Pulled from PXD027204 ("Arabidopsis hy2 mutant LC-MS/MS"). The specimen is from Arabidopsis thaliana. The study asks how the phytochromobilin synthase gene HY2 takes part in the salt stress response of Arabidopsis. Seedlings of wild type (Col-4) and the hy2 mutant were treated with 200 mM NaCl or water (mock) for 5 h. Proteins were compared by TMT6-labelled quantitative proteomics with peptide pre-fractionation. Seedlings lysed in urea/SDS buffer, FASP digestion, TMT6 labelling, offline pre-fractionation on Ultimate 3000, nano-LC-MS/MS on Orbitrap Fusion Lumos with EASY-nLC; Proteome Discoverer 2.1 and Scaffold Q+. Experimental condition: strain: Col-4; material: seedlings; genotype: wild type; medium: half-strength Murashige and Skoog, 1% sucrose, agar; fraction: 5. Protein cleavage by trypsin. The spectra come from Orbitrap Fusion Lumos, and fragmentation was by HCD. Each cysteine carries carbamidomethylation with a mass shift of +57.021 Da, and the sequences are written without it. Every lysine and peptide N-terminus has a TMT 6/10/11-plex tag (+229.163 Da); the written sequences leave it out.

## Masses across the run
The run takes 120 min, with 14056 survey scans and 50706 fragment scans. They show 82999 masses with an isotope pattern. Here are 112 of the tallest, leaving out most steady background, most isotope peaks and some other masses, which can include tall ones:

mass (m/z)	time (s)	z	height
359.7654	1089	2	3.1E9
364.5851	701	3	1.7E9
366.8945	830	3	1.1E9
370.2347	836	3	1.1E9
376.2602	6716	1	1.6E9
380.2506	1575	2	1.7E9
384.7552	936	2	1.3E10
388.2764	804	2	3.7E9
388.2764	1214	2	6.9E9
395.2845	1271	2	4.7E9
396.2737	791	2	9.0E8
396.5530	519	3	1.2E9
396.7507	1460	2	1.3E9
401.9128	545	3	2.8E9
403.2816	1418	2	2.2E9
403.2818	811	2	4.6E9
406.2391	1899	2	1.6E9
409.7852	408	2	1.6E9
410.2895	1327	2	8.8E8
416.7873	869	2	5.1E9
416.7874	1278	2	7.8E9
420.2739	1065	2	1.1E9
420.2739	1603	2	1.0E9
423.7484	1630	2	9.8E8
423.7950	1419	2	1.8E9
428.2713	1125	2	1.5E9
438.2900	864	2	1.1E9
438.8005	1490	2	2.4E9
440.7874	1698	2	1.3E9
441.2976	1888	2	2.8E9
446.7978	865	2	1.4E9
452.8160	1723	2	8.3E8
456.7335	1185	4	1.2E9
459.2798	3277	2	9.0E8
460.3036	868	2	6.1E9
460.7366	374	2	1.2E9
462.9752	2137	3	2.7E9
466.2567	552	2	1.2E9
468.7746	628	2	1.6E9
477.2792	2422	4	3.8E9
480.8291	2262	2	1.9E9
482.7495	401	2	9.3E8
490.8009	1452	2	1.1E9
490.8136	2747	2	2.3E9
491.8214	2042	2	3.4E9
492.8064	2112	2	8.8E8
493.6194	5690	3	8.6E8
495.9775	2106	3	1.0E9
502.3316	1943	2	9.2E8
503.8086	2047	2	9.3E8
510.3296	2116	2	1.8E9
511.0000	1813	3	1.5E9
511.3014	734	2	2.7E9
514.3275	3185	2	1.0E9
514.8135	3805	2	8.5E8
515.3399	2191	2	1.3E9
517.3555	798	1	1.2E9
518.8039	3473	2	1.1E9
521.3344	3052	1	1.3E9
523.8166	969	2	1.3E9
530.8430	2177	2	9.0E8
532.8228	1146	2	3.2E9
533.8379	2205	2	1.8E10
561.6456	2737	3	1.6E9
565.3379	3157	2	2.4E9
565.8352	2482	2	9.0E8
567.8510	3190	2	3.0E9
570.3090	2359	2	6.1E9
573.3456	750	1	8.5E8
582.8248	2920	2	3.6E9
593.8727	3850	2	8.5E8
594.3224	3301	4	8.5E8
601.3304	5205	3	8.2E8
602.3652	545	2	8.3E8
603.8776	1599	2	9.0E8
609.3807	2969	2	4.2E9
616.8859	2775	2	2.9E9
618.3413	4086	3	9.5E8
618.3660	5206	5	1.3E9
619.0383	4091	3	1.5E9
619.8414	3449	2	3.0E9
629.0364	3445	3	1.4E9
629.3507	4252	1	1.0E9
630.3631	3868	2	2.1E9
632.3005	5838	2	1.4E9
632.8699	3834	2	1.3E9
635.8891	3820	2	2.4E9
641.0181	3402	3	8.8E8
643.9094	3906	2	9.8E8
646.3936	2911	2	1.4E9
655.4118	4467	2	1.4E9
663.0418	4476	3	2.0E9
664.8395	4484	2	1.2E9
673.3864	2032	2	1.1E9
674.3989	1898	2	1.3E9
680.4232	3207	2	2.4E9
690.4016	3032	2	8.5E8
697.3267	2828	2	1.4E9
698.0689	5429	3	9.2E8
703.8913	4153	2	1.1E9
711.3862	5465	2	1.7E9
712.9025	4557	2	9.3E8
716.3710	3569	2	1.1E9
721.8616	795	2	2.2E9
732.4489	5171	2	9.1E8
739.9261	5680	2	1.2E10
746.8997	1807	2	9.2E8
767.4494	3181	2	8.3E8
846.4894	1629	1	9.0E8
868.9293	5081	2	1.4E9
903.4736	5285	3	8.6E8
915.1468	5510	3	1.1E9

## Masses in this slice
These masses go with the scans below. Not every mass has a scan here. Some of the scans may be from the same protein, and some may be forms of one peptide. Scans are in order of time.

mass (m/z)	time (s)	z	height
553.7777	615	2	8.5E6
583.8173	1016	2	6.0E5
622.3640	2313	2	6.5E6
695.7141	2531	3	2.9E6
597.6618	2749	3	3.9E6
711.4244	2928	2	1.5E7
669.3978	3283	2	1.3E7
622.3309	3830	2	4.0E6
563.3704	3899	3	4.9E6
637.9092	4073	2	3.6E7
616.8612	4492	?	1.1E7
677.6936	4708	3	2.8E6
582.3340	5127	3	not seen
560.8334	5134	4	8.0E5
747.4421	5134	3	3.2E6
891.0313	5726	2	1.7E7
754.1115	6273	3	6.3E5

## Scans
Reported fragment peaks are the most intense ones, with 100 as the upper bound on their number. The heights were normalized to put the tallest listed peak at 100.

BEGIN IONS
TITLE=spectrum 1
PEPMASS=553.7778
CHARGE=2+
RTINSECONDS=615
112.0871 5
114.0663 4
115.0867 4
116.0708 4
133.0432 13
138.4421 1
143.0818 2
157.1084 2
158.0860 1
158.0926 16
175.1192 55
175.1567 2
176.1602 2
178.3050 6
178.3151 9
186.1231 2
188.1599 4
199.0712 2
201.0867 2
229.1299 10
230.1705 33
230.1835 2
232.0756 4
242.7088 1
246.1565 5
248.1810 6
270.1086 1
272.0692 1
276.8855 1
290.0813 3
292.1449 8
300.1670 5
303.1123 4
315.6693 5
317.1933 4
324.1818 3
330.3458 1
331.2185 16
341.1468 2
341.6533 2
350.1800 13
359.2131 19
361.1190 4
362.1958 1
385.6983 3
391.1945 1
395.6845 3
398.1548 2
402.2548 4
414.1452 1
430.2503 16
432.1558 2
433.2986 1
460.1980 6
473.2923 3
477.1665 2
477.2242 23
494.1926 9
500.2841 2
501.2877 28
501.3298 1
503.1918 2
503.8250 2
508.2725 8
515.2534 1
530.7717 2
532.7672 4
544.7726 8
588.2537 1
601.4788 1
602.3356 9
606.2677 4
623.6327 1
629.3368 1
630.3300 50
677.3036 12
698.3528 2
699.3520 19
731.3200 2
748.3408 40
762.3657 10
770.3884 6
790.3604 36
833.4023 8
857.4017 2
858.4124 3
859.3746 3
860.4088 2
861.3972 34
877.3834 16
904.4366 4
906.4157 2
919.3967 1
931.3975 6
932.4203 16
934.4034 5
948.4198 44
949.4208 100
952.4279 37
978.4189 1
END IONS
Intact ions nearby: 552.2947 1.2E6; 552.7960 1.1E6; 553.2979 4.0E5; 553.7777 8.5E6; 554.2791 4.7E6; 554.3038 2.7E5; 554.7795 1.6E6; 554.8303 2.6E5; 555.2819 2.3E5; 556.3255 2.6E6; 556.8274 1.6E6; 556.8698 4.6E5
Peptide: EAAECAAR, probability 99%
Marked peaks:
112.0871	R-NH3 immonium
115.0867	int AA-CO
133.0432	C(cam) immonium
143.0818	int AA
157.1084	y(1)-H2O
158.0926	y(1)-NH3
175.1192	y(1)
201.0867	int AE
229.1299	y(2)-NH3
230.1705	cleaved tag
232.0756	int CA
246.1565	y(2)
272.0692	int EC-H2O
290.0813	int EC
300.1670	y(3)-NH3
303.1123	int CAA
317.1933	y(3)
331.2185	a(1)
359.2131	b(1)
361.1190	int AEC
402.2548	a(2)
430.2503	b(2)
432.1558	int AAEC
460.1980	y(4)-NH3
473.2923	a(3)
477.2242	y(4)
501.2877	b(3)
544.7726	precursor-H2O++
588.2537	y(5)-H2O
602.3356	a(4)
606.2677	y(5)
630.3300	b(4)
677.3036	y(6)
731.3200	y(7)-NH3
748.3408	y(7)
762.3657	a(5)
790.3604	b(5)
833.4023	a(6)
861.3972	b(6)

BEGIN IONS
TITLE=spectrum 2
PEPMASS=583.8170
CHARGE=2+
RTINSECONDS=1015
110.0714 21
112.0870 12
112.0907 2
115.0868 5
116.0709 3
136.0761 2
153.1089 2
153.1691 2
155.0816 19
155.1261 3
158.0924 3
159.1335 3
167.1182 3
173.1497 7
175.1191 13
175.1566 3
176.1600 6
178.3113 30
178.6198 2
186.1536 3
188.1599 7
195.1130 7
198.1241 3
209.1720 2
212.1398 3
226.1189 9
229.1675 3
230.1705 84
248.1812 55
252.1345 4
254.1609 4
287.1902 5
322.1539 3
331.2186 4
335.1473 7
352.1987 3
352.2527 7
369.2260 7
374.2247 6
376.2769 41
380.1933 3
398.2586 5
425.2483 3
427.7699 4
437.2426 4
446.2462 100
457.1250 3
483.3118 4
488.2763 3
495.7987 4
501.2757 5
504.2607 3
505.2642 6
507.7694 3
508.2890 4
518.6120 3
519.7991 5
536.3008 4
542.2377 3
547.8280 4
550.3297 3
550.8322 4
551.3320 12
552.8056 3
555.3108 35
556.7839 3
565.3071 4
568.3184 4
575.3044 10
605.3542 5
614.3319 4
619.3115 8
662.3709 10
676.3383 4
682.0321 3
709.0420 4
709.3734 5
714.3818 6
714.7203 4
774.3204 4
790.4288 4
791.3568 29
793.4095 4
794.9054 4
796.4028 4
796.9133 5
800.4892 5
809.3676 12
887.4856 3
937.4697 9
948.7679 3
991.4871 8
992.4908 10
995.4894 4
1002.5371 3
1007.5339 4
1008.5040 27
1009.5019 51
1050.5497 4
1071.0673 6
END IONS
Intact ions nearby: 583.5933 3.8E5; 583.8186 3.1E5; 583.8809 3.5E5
Peptide: GSMNGDK, probability 90%
Marked peaks:
230.1705	cleaved tag
287.1902	b(1)
374.2247	b(2)
376.2769	y(1)
505.2642	b(3)
575.3044	precursor-NH3++
619.3115	b(4)
662.3709	y(4)
676.3383	b(5)
774.3204	b(6)-NH3
791.3568	b(6)
793.4095	y(5)

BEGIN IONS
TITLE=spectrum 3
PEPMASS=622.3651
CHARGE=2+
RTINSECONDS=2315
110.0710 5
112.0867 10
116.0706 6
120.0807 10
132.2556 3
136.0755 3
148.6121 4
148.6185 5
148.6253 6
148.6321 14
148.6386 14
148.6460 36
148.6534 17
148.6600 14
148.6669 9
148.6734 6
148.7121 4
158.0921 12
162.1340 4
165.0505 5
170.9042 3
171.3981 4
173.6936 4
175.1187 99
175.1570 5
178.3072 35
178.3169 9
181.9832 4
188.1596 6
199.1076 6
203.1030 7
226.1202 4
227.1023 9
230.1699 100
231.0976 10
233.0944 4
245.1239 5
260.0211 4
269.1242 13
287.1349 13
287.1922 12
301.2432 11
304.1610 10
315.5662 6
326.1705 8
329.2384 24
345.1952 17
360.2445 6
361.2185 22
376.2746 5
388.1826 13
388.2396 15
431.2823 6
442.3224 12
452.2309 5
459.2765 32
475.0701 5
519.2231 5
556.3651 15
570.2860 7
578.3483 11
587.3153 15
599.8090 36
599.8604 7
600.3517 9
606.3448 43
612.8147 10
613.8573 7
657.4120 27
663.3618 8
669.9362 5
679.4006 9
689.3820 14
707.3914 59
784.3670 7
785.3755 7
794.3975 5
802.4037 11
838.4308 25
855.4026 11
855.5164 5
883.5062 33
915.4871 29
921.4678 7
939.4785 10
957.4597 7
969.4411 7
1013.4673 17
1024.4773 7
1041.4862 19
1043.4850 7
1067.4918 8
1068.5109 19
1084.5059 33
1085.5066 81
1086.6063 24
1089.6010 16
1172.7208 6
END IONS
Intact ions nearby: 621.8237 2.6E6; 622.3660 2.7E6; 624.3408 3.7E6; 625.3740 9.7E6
Peptide: VLNTPEVSR, probability 98%
Marked peaks:
112.0867	R-NH3 immonium
158.0921	y(1)-NH3
175.1187	y(1)
230.1699	cleaved tag
245.1239	y(2)-NH3
301.2432	a(1)
326.1705	int PEV
329.2384	b(1)
361.2185	y(3)
442.3224	b(2)
556.3651	b(3)
570.2860	y(5)-NH3
587.3153	y(5)
657.4120	b(4)
785.3755	y(7)-NH3
802.4037	y(7)
855.5164	a(6)
883.5062	b(6)
915.4871	y(8)
Another precursor seems to contribute: GTAFTMTER [z=2] - y(2) 304.1610, b(2) 388.2396, b(3) 459.2765, b(4) 606.3448, b(5) 707.3914, y(6) 784.3670, b(6) 838.4308, y(7) 855.4026, b(7) 939.4785

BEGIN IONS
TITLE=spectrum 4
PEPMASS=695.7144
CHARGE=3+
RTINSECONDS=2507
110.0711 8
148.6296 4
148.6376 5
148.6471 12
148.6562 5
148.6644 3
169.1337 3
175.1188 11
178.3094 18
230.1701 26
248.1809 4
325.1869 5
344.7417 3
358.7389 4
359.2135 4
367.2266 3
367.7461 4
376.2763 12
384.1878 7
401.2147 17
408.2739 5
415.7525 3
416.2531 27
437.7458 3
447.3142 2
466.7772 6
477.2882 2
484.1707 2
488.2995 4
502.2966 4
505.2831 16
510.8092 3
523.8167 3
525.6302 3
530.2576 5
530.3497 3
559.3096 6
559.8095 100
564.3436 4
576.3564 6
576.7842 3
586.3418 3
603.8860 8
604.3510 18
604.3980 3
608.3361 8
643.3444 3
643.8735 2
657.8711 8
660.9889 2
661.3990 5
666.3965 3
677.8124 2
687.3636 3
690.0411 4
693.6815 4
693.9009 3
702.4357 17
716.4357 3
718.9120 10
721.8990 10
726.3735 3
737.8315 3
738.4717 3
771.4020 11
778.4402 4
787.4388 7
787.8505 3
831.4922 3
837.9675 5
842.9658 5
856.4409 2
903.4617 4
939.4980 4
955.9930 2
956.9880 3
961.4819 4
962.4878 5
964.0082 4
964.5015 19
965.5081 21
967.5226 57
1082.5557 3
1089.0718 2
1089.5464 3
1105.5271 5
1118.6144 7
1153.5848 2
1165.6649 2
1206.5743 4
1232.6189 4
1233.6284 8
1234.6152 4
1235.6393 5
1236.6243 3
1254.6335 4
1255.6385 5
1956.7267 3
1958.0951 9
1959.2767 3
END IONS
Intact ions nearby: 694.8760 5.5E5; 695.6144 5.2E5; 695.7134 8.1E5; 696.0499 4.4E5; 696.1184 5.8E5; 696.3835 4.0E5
Peptide: EKDTADPVQIEPER, probability 99%
Marked peaks:
175.1188	y(1)
230.1701	cleaved tag
325.1869	int PVQ
358.7389	b(2)++
359.2135	b(1)
384.1878	y(3)-NH3
401.2147	y(3)
416.2531	b(3)++
466.7772	b(4)++
502.2966	b(5)++
530.2576	y(4)
559.8095	b(6)++
608.3361	b(7)++
643.3444	y(5)
657.8711	b(8)++
690.0411	precursor-NH3+++
721.8990	b(9)++
771.4020	y(6)
778.4402	b(10)++
831.4922	b(3)
842.9658	b(11)++
967.5226	y(8)
1082.5557	y(9)
1118.6144	b(6)
1153.5848	y(10)
1236.6243	y(11)-H2O
1254.6335	y(11)
1255.6385	y(11) isotope

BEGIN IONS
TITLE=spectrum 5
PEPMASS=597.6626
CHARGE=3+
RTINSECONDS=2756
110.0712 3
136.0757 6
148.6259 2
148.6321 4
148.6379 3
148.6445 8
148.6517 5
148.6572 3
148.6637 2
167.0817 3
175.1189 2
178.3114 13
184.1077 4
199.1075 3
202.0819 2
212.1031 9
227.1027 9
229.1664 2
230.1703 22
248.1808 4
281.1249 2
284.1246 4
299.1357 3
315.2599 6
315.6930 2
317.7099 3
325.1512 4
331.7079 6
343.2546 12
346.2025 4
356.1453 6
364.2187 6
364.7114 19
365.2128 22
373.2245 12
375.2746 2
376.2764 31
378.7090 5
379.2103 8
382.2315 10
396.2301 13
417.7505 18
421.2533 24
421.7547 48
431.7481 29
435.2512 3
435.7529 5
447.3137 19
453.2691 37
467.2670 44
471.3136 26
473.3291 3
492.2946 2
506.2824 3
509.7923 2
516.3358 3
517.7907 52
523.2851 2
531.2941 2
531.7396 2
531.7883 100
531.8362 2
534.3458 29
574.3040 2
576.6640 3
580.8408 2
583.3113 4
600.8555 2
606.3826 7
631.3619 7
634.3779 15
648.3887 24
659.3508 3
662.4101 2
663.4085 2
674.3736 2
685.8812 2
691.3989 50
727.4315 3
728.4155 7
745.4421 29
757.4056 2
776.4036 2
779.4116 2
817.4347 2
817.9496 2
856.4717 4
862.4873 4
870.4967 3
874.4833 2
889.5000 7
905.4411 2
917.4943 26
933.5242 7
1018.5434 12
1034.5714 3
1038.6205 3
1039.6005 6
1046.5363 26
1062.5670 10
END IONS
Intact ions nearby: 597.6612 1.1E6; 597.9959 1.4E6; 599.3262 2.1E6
Peptide: IQYGPEEPNSAK, probability 99%
Marked peaks:
136.0757	Y immonium
230.1703	cleaved tag
281.1249	int PNS-H2O
284.1246	int GPE
299.1357	int PNS
315.2599	a(1)
315.6930	y(4)-H2O++
343.2546	b(1)
356.1453	int PEE
364.2187	y(5)-H2O++
364.7114	y(5)-NH3++
373.2245	y(5)++
376.2764	y(1)
447.3137	y(2)
471.3136	b(2)
516.3358	y(3)-H2O
534.3458	y(3)
606.3826	a(3)
631.3619	y(4)-NH3
634.3779	b(3)
648.3887	y(4)
663.4085	a(4)
674.3736	b(4)-NH3
691.3989	b(4)
727.4315	y(5)-H2O
728.4155	y(5)-NH3
745.4421	y(5)
856.4717	y(6)-H2O
874.4833	y(6)
889.5000	a(6)
917.4943	b(6)
1018.5434	a(7)
1046.5363	b(7)

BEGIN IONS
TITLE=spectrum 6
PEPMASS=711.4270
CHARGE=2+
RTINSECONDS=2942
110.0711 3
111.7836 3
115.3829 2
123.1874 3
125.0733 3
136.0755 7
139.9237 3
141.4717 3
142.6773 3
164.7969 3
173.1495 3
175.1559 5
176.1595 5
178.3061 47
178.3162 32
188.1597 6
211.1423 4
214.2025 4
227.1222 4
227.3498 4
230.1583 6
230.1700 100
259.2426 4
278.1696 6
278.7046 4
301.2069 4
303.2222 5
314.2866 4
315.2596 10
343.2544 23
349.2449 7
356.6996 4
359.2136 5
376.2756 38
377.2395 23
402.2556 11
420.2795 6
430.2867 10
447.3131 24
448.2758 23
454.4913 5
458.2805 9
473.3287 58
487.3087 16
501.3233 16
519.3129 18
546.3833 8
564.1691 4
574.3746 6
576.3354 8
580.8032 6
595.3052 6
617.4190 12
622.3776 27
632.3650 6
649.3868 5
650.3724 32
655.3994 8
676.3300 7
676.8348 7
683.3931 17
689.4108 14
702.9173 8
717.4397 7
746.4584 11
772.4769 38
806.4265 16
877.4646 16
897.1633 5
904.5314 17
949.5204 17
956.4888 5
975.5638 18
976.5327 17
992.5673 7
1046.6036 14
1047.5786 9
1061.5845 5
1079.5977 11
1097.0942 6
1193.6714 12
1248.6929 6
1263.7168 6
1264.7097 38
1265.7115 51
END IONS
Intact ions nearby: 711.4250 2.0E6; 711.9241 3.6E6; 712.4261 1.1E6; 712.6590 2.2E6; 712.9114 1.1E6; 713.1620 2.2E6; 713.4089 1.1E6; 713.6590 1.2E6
Peptide: LSGYPTTPK, probability 99%
Marked peaks:
136.0755	Y immonium
230.1700	cleaved tag
315.2596	a(1)
343.2544	b(1)
376.2756	y(1)
430.2867	b(2)
473.3287	y(2)
487.3087	b(3)
574.3746	y(3)
622.3776	a(4)
632.3650	b(4)-H2O
650.3724	b(4)
702.9173	precursor-NH3++
772.4769	y(5)
949.5204	b(7)
992.5673	y(7)
1061.5845	y(8)-H2O
1079.5977	y(8)
Another precursor seems to contribute: FAAGTEAVAK [z=2] - y(2) 447.3131, b(2) 448.2758, b(3) 519.3129, y(3) 546.3833, b(4) 576.3354, y(4) 617.4190, y(5) 746.4584, b(6) 806.4265, b(7) 877.4646, y(7) 904.5314, y(8) 975.5638, b(8) 976.5327, y(9) 1046.6036

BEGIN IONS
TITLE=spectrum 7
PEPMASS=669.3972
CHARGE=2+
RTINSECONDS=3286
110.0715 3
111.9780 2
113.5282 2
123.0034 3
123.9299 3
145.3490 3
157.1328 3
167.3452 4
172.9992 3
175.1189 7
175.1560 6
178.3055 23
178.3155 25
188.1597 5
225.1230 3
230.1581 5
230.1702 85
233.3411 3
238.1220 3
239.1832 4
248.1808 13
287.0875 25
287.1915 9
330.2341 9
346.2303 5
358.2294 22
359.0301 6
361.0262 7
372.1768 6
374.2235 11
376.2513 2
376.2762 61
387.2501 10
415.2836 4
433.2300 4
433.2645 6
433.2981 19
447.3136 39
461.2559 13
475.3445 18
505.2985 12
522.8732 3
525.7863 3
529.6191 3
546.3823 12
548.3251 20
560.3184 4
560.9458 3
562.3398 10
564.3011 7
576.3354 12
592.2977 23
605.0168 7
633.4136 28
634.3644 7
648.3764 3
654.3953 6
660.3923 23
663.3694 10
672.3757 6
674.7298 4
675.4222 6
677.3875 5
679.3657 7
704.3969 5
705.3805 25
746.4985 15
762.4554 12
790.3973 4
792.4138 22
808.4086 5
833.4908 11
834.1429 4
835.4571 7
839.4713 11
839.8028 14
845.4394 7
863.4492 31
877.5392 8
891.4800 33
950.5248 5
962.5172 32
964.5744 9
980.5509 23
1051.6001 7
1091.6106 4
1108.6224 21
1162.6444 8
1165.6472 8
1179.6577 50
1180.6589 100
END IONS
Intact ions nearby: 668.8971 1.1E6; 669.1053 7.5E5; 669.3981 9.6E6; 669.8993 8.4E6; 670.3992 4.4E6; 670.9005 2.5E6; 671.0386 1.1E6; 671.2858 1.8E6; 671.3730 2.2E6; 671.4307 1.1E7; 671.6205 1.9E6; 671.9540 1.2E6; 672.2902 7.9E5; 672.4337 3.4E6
Peptide: GSSMLSAVK, probability 99%
Marked peaks:
230.1702	cleaved tag
287.1915	b(1)
346.2303	a(2)
374.2235	b(2)
376.2762	y(1)
433.2645	a(3)
461.2559	b(3)
475.3445	y(2)
546.3823	y(3)
564.3011	a(4)
592.2977	b(4)
633.4136	y(4)
660.3923	precursor-H2O++
677.3875	a(5)
705.3805	b(5)
746.4985	y(5)
792.4138	b(6)
835.4571	a(7)
845.4394	b(7)-H2O
863.4492	b(7)
877.5392	y(6)
962.5172	b(8)
964.5744	y(7)
1051.6001	y(8)

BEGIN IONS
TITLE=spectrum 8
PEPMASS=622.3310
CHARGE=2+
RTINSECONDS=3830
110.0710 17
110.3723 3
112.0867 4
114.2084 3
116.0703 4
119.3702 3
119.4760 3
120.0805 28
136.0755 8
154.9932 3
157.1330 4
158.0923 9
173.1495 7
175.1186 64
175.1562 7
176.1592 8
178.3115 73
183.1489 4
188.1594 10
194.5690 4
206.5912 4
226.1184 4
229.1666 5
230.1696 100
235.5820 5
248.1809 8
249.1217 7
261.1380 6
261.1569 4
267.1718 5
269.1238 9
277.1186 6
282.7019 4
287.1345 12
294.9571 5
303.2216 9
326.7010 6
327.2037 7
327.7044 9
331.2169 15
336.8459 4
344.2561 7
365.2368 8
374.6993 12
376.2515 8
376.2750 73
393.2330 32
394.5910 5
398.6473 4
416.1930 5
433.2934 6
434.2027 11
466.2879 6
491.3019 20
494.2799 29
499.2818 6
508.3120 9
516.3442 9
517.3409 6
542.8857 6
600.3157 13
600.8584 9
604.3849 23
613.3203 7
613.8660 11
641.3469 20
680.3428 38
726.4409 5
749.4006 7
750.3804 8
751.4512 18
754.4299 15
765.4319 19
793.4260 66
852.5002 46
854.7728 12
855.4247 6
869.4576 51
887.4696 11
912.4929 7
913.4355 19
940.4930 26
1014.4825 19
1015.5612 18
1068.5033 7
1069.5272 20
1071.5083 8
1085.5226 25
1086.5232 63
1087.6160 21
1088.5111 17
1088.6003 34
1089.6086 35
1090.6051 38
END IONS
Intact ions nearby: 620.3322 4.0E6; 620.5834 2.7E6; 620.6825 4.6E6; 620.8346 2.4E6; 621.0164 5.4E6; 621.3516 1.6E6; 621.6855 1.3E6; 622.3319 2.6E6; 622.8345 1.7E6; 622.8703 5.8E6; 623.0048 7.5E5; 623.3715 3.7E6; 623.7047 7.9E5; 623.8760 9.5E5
Peptide: TYEGLFER, probability 98%
Marked peaks:
112.0867	R-NH3 immonium
120.0805	F immonium
136.0755	Y immonium
158.0923	y(1)-NH3
175.1186	y(1)
230.1696	cleaved tag
287.1345	y(2)-NH3
303.2216	a(1)
331.2169	b(1)
434.2027	y(3)-NH3
466.2879	a(2)
494.2799	b(2)
613.3203	precursor-H2O++
680.3428	b(4)
750.3804	y(6)
765.4319	a(5)
793.4260	b(5)
913.4355	y(7)
940.4930	b(6)
1069.5272	b(7)

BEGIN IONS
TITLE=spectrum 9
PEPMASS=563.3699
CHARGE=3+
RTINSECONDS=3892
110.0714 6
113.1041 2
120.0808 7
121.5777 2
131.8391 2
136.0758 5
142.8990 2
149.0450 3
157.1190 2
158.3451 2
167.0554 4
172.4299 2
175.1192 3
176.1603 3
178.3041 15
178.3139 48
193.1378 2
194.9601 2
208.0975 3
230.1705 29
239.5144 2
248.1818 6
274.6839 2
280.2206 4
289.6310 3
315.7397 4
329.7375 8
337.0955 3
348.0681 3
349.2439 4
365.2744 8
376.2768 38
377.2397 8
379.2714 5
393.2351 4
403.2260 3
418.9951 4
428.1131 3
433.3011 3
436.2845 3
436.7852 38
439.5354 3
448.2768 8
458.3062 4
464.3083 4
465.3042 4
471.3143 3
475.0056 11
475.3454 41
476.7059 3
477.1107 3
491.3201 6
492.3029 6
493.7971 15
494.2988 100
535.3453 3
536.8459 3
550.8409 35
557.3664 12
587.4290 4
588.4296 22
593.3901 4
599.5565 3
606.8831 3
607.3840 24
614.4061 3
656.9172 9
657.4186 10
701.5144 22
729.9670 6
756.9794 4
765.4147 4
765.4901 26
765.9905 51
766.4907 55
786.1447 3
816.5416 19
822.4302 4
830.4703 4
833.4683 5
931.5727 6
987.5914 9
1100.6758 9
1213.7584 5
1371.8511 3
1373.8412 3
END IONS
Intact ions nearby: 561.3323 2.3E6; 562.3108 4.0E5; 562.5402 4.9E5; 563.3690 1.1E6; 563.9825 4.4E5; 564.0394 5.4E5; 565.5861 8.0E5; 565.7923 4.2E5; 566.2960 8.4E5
Peptide: KAVDDLIVK, probability 99%
Marked peaks:
230.1705	cleaved tag
329.7375	b(2)++
376.2768	y(1)
379.2714	b(3)++
436.7852	b(4)++
475.3454	y(2)
494.2988	b(5)++
550.8409	b(6)++
557.3664	precursor-H2O+++
587.4290	b(1)
588.4296	y(3)
607.3840	b(7)++
656.9172	b(8)++
657.4186	b(8)++ isotope
701.5144	y(4)
816.5416	y(5)
931.5727	y(6)
987.5914	b(5)
1100.6758	b(6)
1213.7584	b(7)

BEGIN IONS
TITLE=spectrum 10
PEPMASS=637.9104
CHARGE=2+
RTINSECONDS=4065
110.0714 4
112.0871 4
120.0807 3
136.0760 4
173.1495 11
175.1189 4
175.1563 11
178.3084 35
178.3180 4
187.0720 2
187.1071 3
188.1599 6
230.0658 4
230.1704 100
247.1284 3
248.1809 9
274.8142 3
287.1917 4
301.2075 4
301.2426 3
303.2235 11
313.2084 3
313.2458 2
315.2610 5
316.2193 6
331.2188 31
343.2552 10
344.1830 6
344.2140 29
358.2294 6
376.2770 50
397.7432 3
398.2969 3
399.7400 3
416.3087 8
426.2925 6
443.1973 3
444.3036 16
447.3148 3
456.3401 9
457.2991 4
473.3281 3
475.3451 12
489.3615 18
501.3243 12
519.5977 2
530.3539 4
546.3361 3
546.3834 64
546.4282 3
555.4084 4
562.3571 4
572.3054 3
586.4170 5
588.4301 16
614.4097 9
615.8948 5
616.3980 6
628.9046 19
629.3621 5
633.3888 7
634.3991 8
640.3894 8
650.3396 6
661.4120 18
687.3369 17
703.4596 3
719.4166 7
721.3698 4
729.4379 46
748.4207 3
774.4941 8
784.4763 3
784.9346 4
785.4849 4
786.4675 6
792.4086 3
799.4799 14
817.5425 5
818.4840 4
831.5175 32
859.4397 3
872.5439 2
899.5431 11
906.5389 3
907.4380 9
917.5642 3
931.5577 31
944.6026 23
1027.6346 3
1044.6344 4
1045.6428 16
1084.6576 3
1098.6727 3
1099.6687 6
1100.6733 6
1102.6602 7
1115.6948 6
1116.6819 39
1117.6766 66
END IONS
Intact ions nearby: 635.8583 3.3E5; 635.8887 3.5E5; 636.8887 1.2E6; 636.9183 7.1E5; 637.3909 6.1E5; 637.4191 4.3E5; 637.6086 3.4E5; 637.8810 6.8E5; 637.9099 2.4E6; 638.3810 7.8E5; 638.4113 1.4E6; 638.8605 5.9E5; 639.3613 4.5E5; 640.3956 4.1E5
Peptide: TIGLDGLK, probability 99%
Marked peaks:
230.1704	cleaved tag
303.2235	a(1)
331.2188	b(1)
376.2770	y(1)
416.3087	a(2)
426.2925	b(2)-H2O
444.3036	b(2)
473.3281	a(3)
489.3615	y(2)
501.3243	b(3)
546.3834	y(3)
586.4170	a(4)
614.4097	b(4)
628.9046	precursor-H2O++
661.4120	y(4)
729.4379	b(5)
774.4941	y(5)
831.5175	y(6)
899.5431	b(7)
944.6026	y(7)

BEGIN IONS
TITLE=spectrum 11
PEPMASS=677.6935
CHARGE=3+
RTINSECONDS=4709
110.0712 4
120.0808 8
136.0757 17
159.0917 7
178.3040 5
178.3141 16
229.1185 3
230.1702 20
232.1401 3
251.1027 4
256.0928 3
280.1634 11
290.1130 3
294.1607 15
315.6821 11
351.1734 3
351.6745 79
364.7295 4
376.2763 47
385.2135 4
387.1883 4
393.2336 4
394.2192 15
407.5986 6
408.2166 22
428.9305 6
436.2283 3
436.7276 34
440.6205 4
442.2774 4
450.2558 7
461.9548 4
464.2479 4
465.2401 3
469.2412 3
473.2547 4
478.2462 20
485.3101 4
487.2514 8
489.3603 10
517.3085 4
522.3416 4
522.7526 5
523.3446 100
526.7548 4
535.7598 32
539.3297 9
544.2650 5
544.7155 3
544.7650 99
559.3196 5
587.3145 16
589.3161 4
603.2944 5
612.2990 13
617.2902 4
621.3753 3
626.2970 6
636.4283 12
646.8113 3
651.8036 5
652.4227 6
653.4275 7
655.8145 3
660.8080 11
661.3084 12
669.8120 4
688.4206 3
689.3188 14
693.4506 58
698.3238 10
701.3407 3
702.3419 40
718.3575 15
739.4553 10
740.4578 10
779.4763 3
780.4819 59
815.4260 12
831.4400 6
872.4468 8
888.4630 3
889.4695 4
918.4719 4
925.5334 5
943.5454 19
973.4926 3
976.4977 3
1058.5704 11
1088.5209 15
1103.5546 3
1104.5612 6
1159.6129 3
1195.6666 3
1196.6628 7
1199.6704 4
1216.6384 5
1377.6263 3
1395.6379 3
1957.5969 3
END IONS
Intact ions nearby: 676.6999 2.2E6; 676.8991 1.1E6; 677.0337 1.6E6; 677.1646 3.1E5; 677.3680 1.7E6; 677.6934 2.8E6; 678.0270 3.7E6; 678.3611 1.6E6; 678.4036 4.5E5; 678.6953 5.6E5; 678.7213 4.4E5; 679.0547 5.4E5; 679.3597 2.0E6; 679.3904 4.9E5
Peptide: YGHDLGTDYSGIFK, probability 99%
Marked peaks:
110.0712	H immonium
120.0808	F immonium
136.0757	Y immonium
229.1185	int DL
230.1702	cleaved tag
251.1027	int YS
294.1607	b(3)++
351.6745	b(4)++
376.2763	y(1)
387.1883	int DLGT
393.2336	b(1)
408.2166	b(5)++
436.7276	b(6)++
450.2558	b(2)
478.2462	b(7)-H2O++
487.2514	b(7)++
523.3446	y(2)
535.7598	b(8)-H2O++
544.7650	b(8)++
559.3196	a(3)
587.3145	b(3)
617.2902	b(9)-H2O++
626.2970	b(9)++
636.4283	y(3)
660.8080	b(10)-H2O++
661.3084	b(10)-H2O++ isotope
669.8120	b(10)++
689.3188	b(11)-H2O++
693.4506	y(4)
698.3238	b(11)++
702.3419	b(4)
780.4819	y(5)
815.4260	b(5)
872.4468	b(6)
925.5334	y(6)-H2O
943.5454	y(6)
973.4926	b(7)
1058.5704	y(7)
1088.5209	b(8)
1159.6129	y(8)
1216.6384	y(9)
1377.6263	b(11)-H2O
1395.6379	b(11)

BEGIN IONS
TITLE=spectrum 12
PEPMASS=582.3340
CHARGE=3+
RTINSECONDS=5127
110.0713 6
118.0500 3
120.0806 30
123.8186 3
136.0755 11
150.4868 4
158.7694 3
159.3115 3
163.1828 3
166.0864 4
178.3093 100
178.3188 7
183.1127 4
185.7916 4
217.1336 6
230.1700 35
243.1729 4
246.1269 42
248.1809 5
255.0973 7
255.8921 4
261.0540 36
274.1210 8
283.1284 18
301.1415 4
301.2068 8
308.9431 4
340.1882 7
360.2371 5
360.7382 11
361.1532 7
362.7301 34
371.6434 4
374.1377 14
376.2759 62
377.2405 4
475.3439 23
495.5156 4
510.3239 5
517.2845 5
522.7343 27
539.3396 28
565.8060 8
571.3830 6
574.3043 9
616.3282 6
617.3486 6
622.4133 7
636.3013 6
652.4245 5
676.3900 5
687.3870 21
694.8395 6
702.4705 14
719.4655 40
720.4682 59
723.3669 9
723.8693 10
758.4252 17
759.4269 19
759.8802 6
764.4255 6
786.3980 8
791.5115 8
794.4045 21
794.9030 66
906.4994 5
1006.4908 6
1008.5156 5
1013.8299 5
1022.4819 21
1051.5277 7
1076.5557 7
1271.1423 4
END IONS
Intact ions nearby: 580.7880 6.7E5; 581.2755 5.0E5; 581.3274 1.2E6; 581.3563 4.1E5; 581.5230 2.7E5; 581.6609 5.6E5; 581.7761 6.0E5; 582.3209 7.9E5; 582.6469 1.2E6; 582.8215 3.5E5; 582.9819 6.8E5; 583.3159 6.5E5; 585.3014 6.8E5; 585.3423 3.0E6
Peptide: ESAGLAFSTLYK, probability 85%
Marked peaks:
120.0806	F immonium
136.0755	Y immonium
230.1700	cleaved tag
376.2759	y(1)
377.2405	y(4)++
517.2845	b(3)
539.3396	y(2)
574.3043	b(4)
652.4245	y(3)
687.3870	b(5)
758.4252	b(6)

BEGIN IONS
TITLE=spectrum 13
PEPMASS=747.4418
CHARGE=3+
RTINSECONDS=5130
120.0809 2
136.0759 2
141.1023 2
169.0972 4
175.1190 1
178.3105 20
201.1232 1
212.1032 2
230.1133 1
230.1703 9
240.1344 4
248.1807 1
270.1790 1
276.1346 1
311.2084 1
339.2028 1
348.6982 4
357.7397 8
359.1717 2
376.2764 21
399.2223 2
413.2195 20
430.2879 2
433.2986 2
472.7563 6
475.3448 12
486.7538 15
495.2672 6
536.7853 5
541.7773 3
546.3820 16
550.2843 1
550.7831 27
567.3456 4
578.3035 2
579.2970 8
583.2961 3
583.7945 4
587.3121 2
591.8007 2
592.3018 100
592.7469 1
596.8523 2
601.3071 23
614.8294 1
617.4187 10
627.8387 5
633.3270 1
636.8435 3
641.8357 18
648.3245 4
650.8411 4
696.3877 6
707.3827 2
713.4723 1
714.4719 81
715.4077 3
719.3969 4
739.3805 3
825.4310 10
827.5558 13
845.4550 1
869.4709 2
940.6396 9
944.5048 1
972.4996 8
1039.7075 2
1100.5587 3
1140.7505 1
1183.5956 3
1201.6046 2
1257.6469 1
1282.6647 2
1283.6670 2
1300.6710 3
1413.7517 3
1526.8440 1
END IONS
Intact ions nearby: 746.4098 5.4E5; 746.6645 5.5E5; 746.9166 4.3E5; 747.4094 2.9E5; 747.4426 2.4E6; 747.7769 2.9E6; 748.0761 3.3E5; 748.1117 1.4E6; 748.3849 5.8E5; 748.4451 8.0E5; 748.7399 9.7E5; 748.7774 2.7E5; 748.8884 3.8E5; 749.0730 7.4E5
Peptide: LSHEEFQTVILPAAVK, probability 99%
Marked peaks:
120.0809	F immonium
141.1023	int PA-CO
169.0972	int PA
201.1232	int TV
212.1032	int QT-H2O
230.1133	int QT
230.1703	cleaved tag
240.1344	int PAA
276.1346	int FQ
339.2028	int PAAV
348.6982	b(4)++
357.7397	y(5)++
376.2764	y(1)
413.2195	b(5)++
430.2879	b(2)
475.3448	y(2)
486.7538	b(6)++
541.7773	b(7)-H2O++
546.3820	y(3)
550.7831	b(7)++
567.3456	b(3)
592.3018	b(8)-H2O++
601.3071	b(8)++
617.4187	y(4)
641.8357	b(9)-H2O++
650.8411	b(9)++
696.3877	b(4)
707.3827	b(10)++
714.4719	y(5)
825.4310	b(5)
827.5558	y(6)
940.6396	y(7)
944.5048	a(6)
972.4996	b(6)
1039.7075	y(8)
1100.5587	b(7)
1140.7505	y(9)
1183.5956	b(8)-H2O
1201.6046	b(8)
1282.6647	b(9)-H2O
1283.6670	b(9)-H2O isotope
1300.6710	b(9)
1413.7517	b(10)
1526.8440	b(11)

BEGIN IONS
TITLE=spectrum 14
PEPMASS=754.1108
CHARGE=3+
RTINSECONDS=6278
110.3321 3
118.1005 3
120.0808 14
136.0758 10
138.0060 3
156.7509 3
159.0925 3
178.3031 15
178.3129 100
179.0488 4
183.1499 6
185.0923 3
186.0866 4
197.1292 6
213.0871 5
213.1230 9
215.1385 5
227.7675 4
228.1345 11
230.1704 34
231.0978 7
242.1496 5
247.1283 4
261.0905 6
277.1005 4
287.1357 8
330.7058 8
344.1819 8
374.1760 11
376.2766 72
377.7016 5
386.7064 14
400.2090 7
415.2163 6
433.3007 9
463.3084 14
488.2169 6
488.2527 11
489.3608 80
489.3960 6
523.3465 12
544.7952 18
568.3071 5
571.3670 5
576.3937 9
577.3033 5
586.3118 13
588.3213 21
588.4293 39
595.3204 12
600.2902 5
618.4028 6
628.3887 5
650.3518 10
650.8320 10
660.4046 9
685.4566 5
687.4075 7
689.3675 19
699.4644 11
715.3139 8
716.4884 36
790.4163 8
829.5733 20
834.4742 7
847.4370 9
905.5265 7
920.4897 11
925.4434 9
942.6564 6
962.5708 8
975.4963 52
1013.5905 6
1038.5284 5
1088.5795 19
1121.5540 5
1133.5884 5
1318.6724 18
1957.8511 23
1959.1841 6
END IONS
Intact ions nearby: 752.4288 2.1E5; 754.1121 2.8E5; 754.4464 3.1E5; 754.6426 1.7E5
Peptide: SDGVTTGQITEILQVIK, probability 99%
Marked peaks:
230.1704	cleaved tag
287.1357	int TGQ
344.1819	int ITE
376.2766	y(1)
489.3608	y(2)
588.3213	b(4)
588.4293	y(3)
689.3675	b(5)
699.4644	y(4)-NH3
716.4884	y(4)
790.4163	b(6)
829.5733	y(5)
847.4370	b(7)
942.6564	y(6)
975.4963	b(8)
1088.5795	b(9)
1318.6724	b(11)

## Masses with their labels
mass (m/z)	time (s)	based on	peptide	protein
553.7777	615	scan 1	EAAECAAR	ILA
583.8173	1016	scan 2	GSMNGDK	IQD28
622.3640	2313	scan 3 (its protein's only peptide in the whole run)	VLNTPEVSR	EHD1 (rests on one peptide)
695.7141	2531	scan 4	EKDTADPVQIEPER	IQD28
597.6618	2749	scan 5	IQYGPEEPNSAK	IQD28
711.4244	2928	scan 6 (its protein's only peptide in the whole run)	LSGYPTTPK	COP9 signalosome complex subunit 3 (A0A7G2FEI6) (rests on one peptide)
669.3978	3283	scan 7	GSSMLSAVK	TH1
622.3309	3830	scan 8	TYEGLFER	ILA
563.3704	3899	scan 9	KAVDDLIVK	ILA
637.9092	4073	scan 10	TIGLDGLK	TH1
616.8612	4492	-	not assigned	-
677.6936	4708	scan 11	YGHDLGTDYSGIFK	ILA
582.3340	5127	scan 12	ESAGLAFSTLYK	ILA
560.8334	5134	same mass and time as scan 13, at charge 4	LSHEEFQTVILPAAVK	ILA
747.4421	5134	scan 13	LSHEEFQTVILPAAVK	ILA
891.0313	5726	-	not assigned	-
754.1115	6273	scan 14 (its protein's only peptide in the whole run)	SDGVTTGQITEILQVIK	PHYLLO (rests on one peptide)

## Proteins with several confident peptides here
- Scans 1, 8, 9, 11, 12 and 13: 6 peptides of Protein ILITYHIA (ILA, F4I893). These scans cover residues 185-193, 360-375, 1058-1065, 1186-1199, 1500-1507 and 2051-2062 of its 2696 residues.
- Scans 2, 4 and 5: 3 peptides of Protein IQ-DOMAIN 28 (IQD28, Q8GZ87). These scans cover residues 211-222, 430-443 and 639-645 of its 664 residues.
- Scans 7 and 10: 2 peptides of Thiamine biosynthetic bifunctional enzyme TH1, chloroplastic (TH1, Q5M731). These scans cover residues 254-262 and 450-457 of its 522 residues.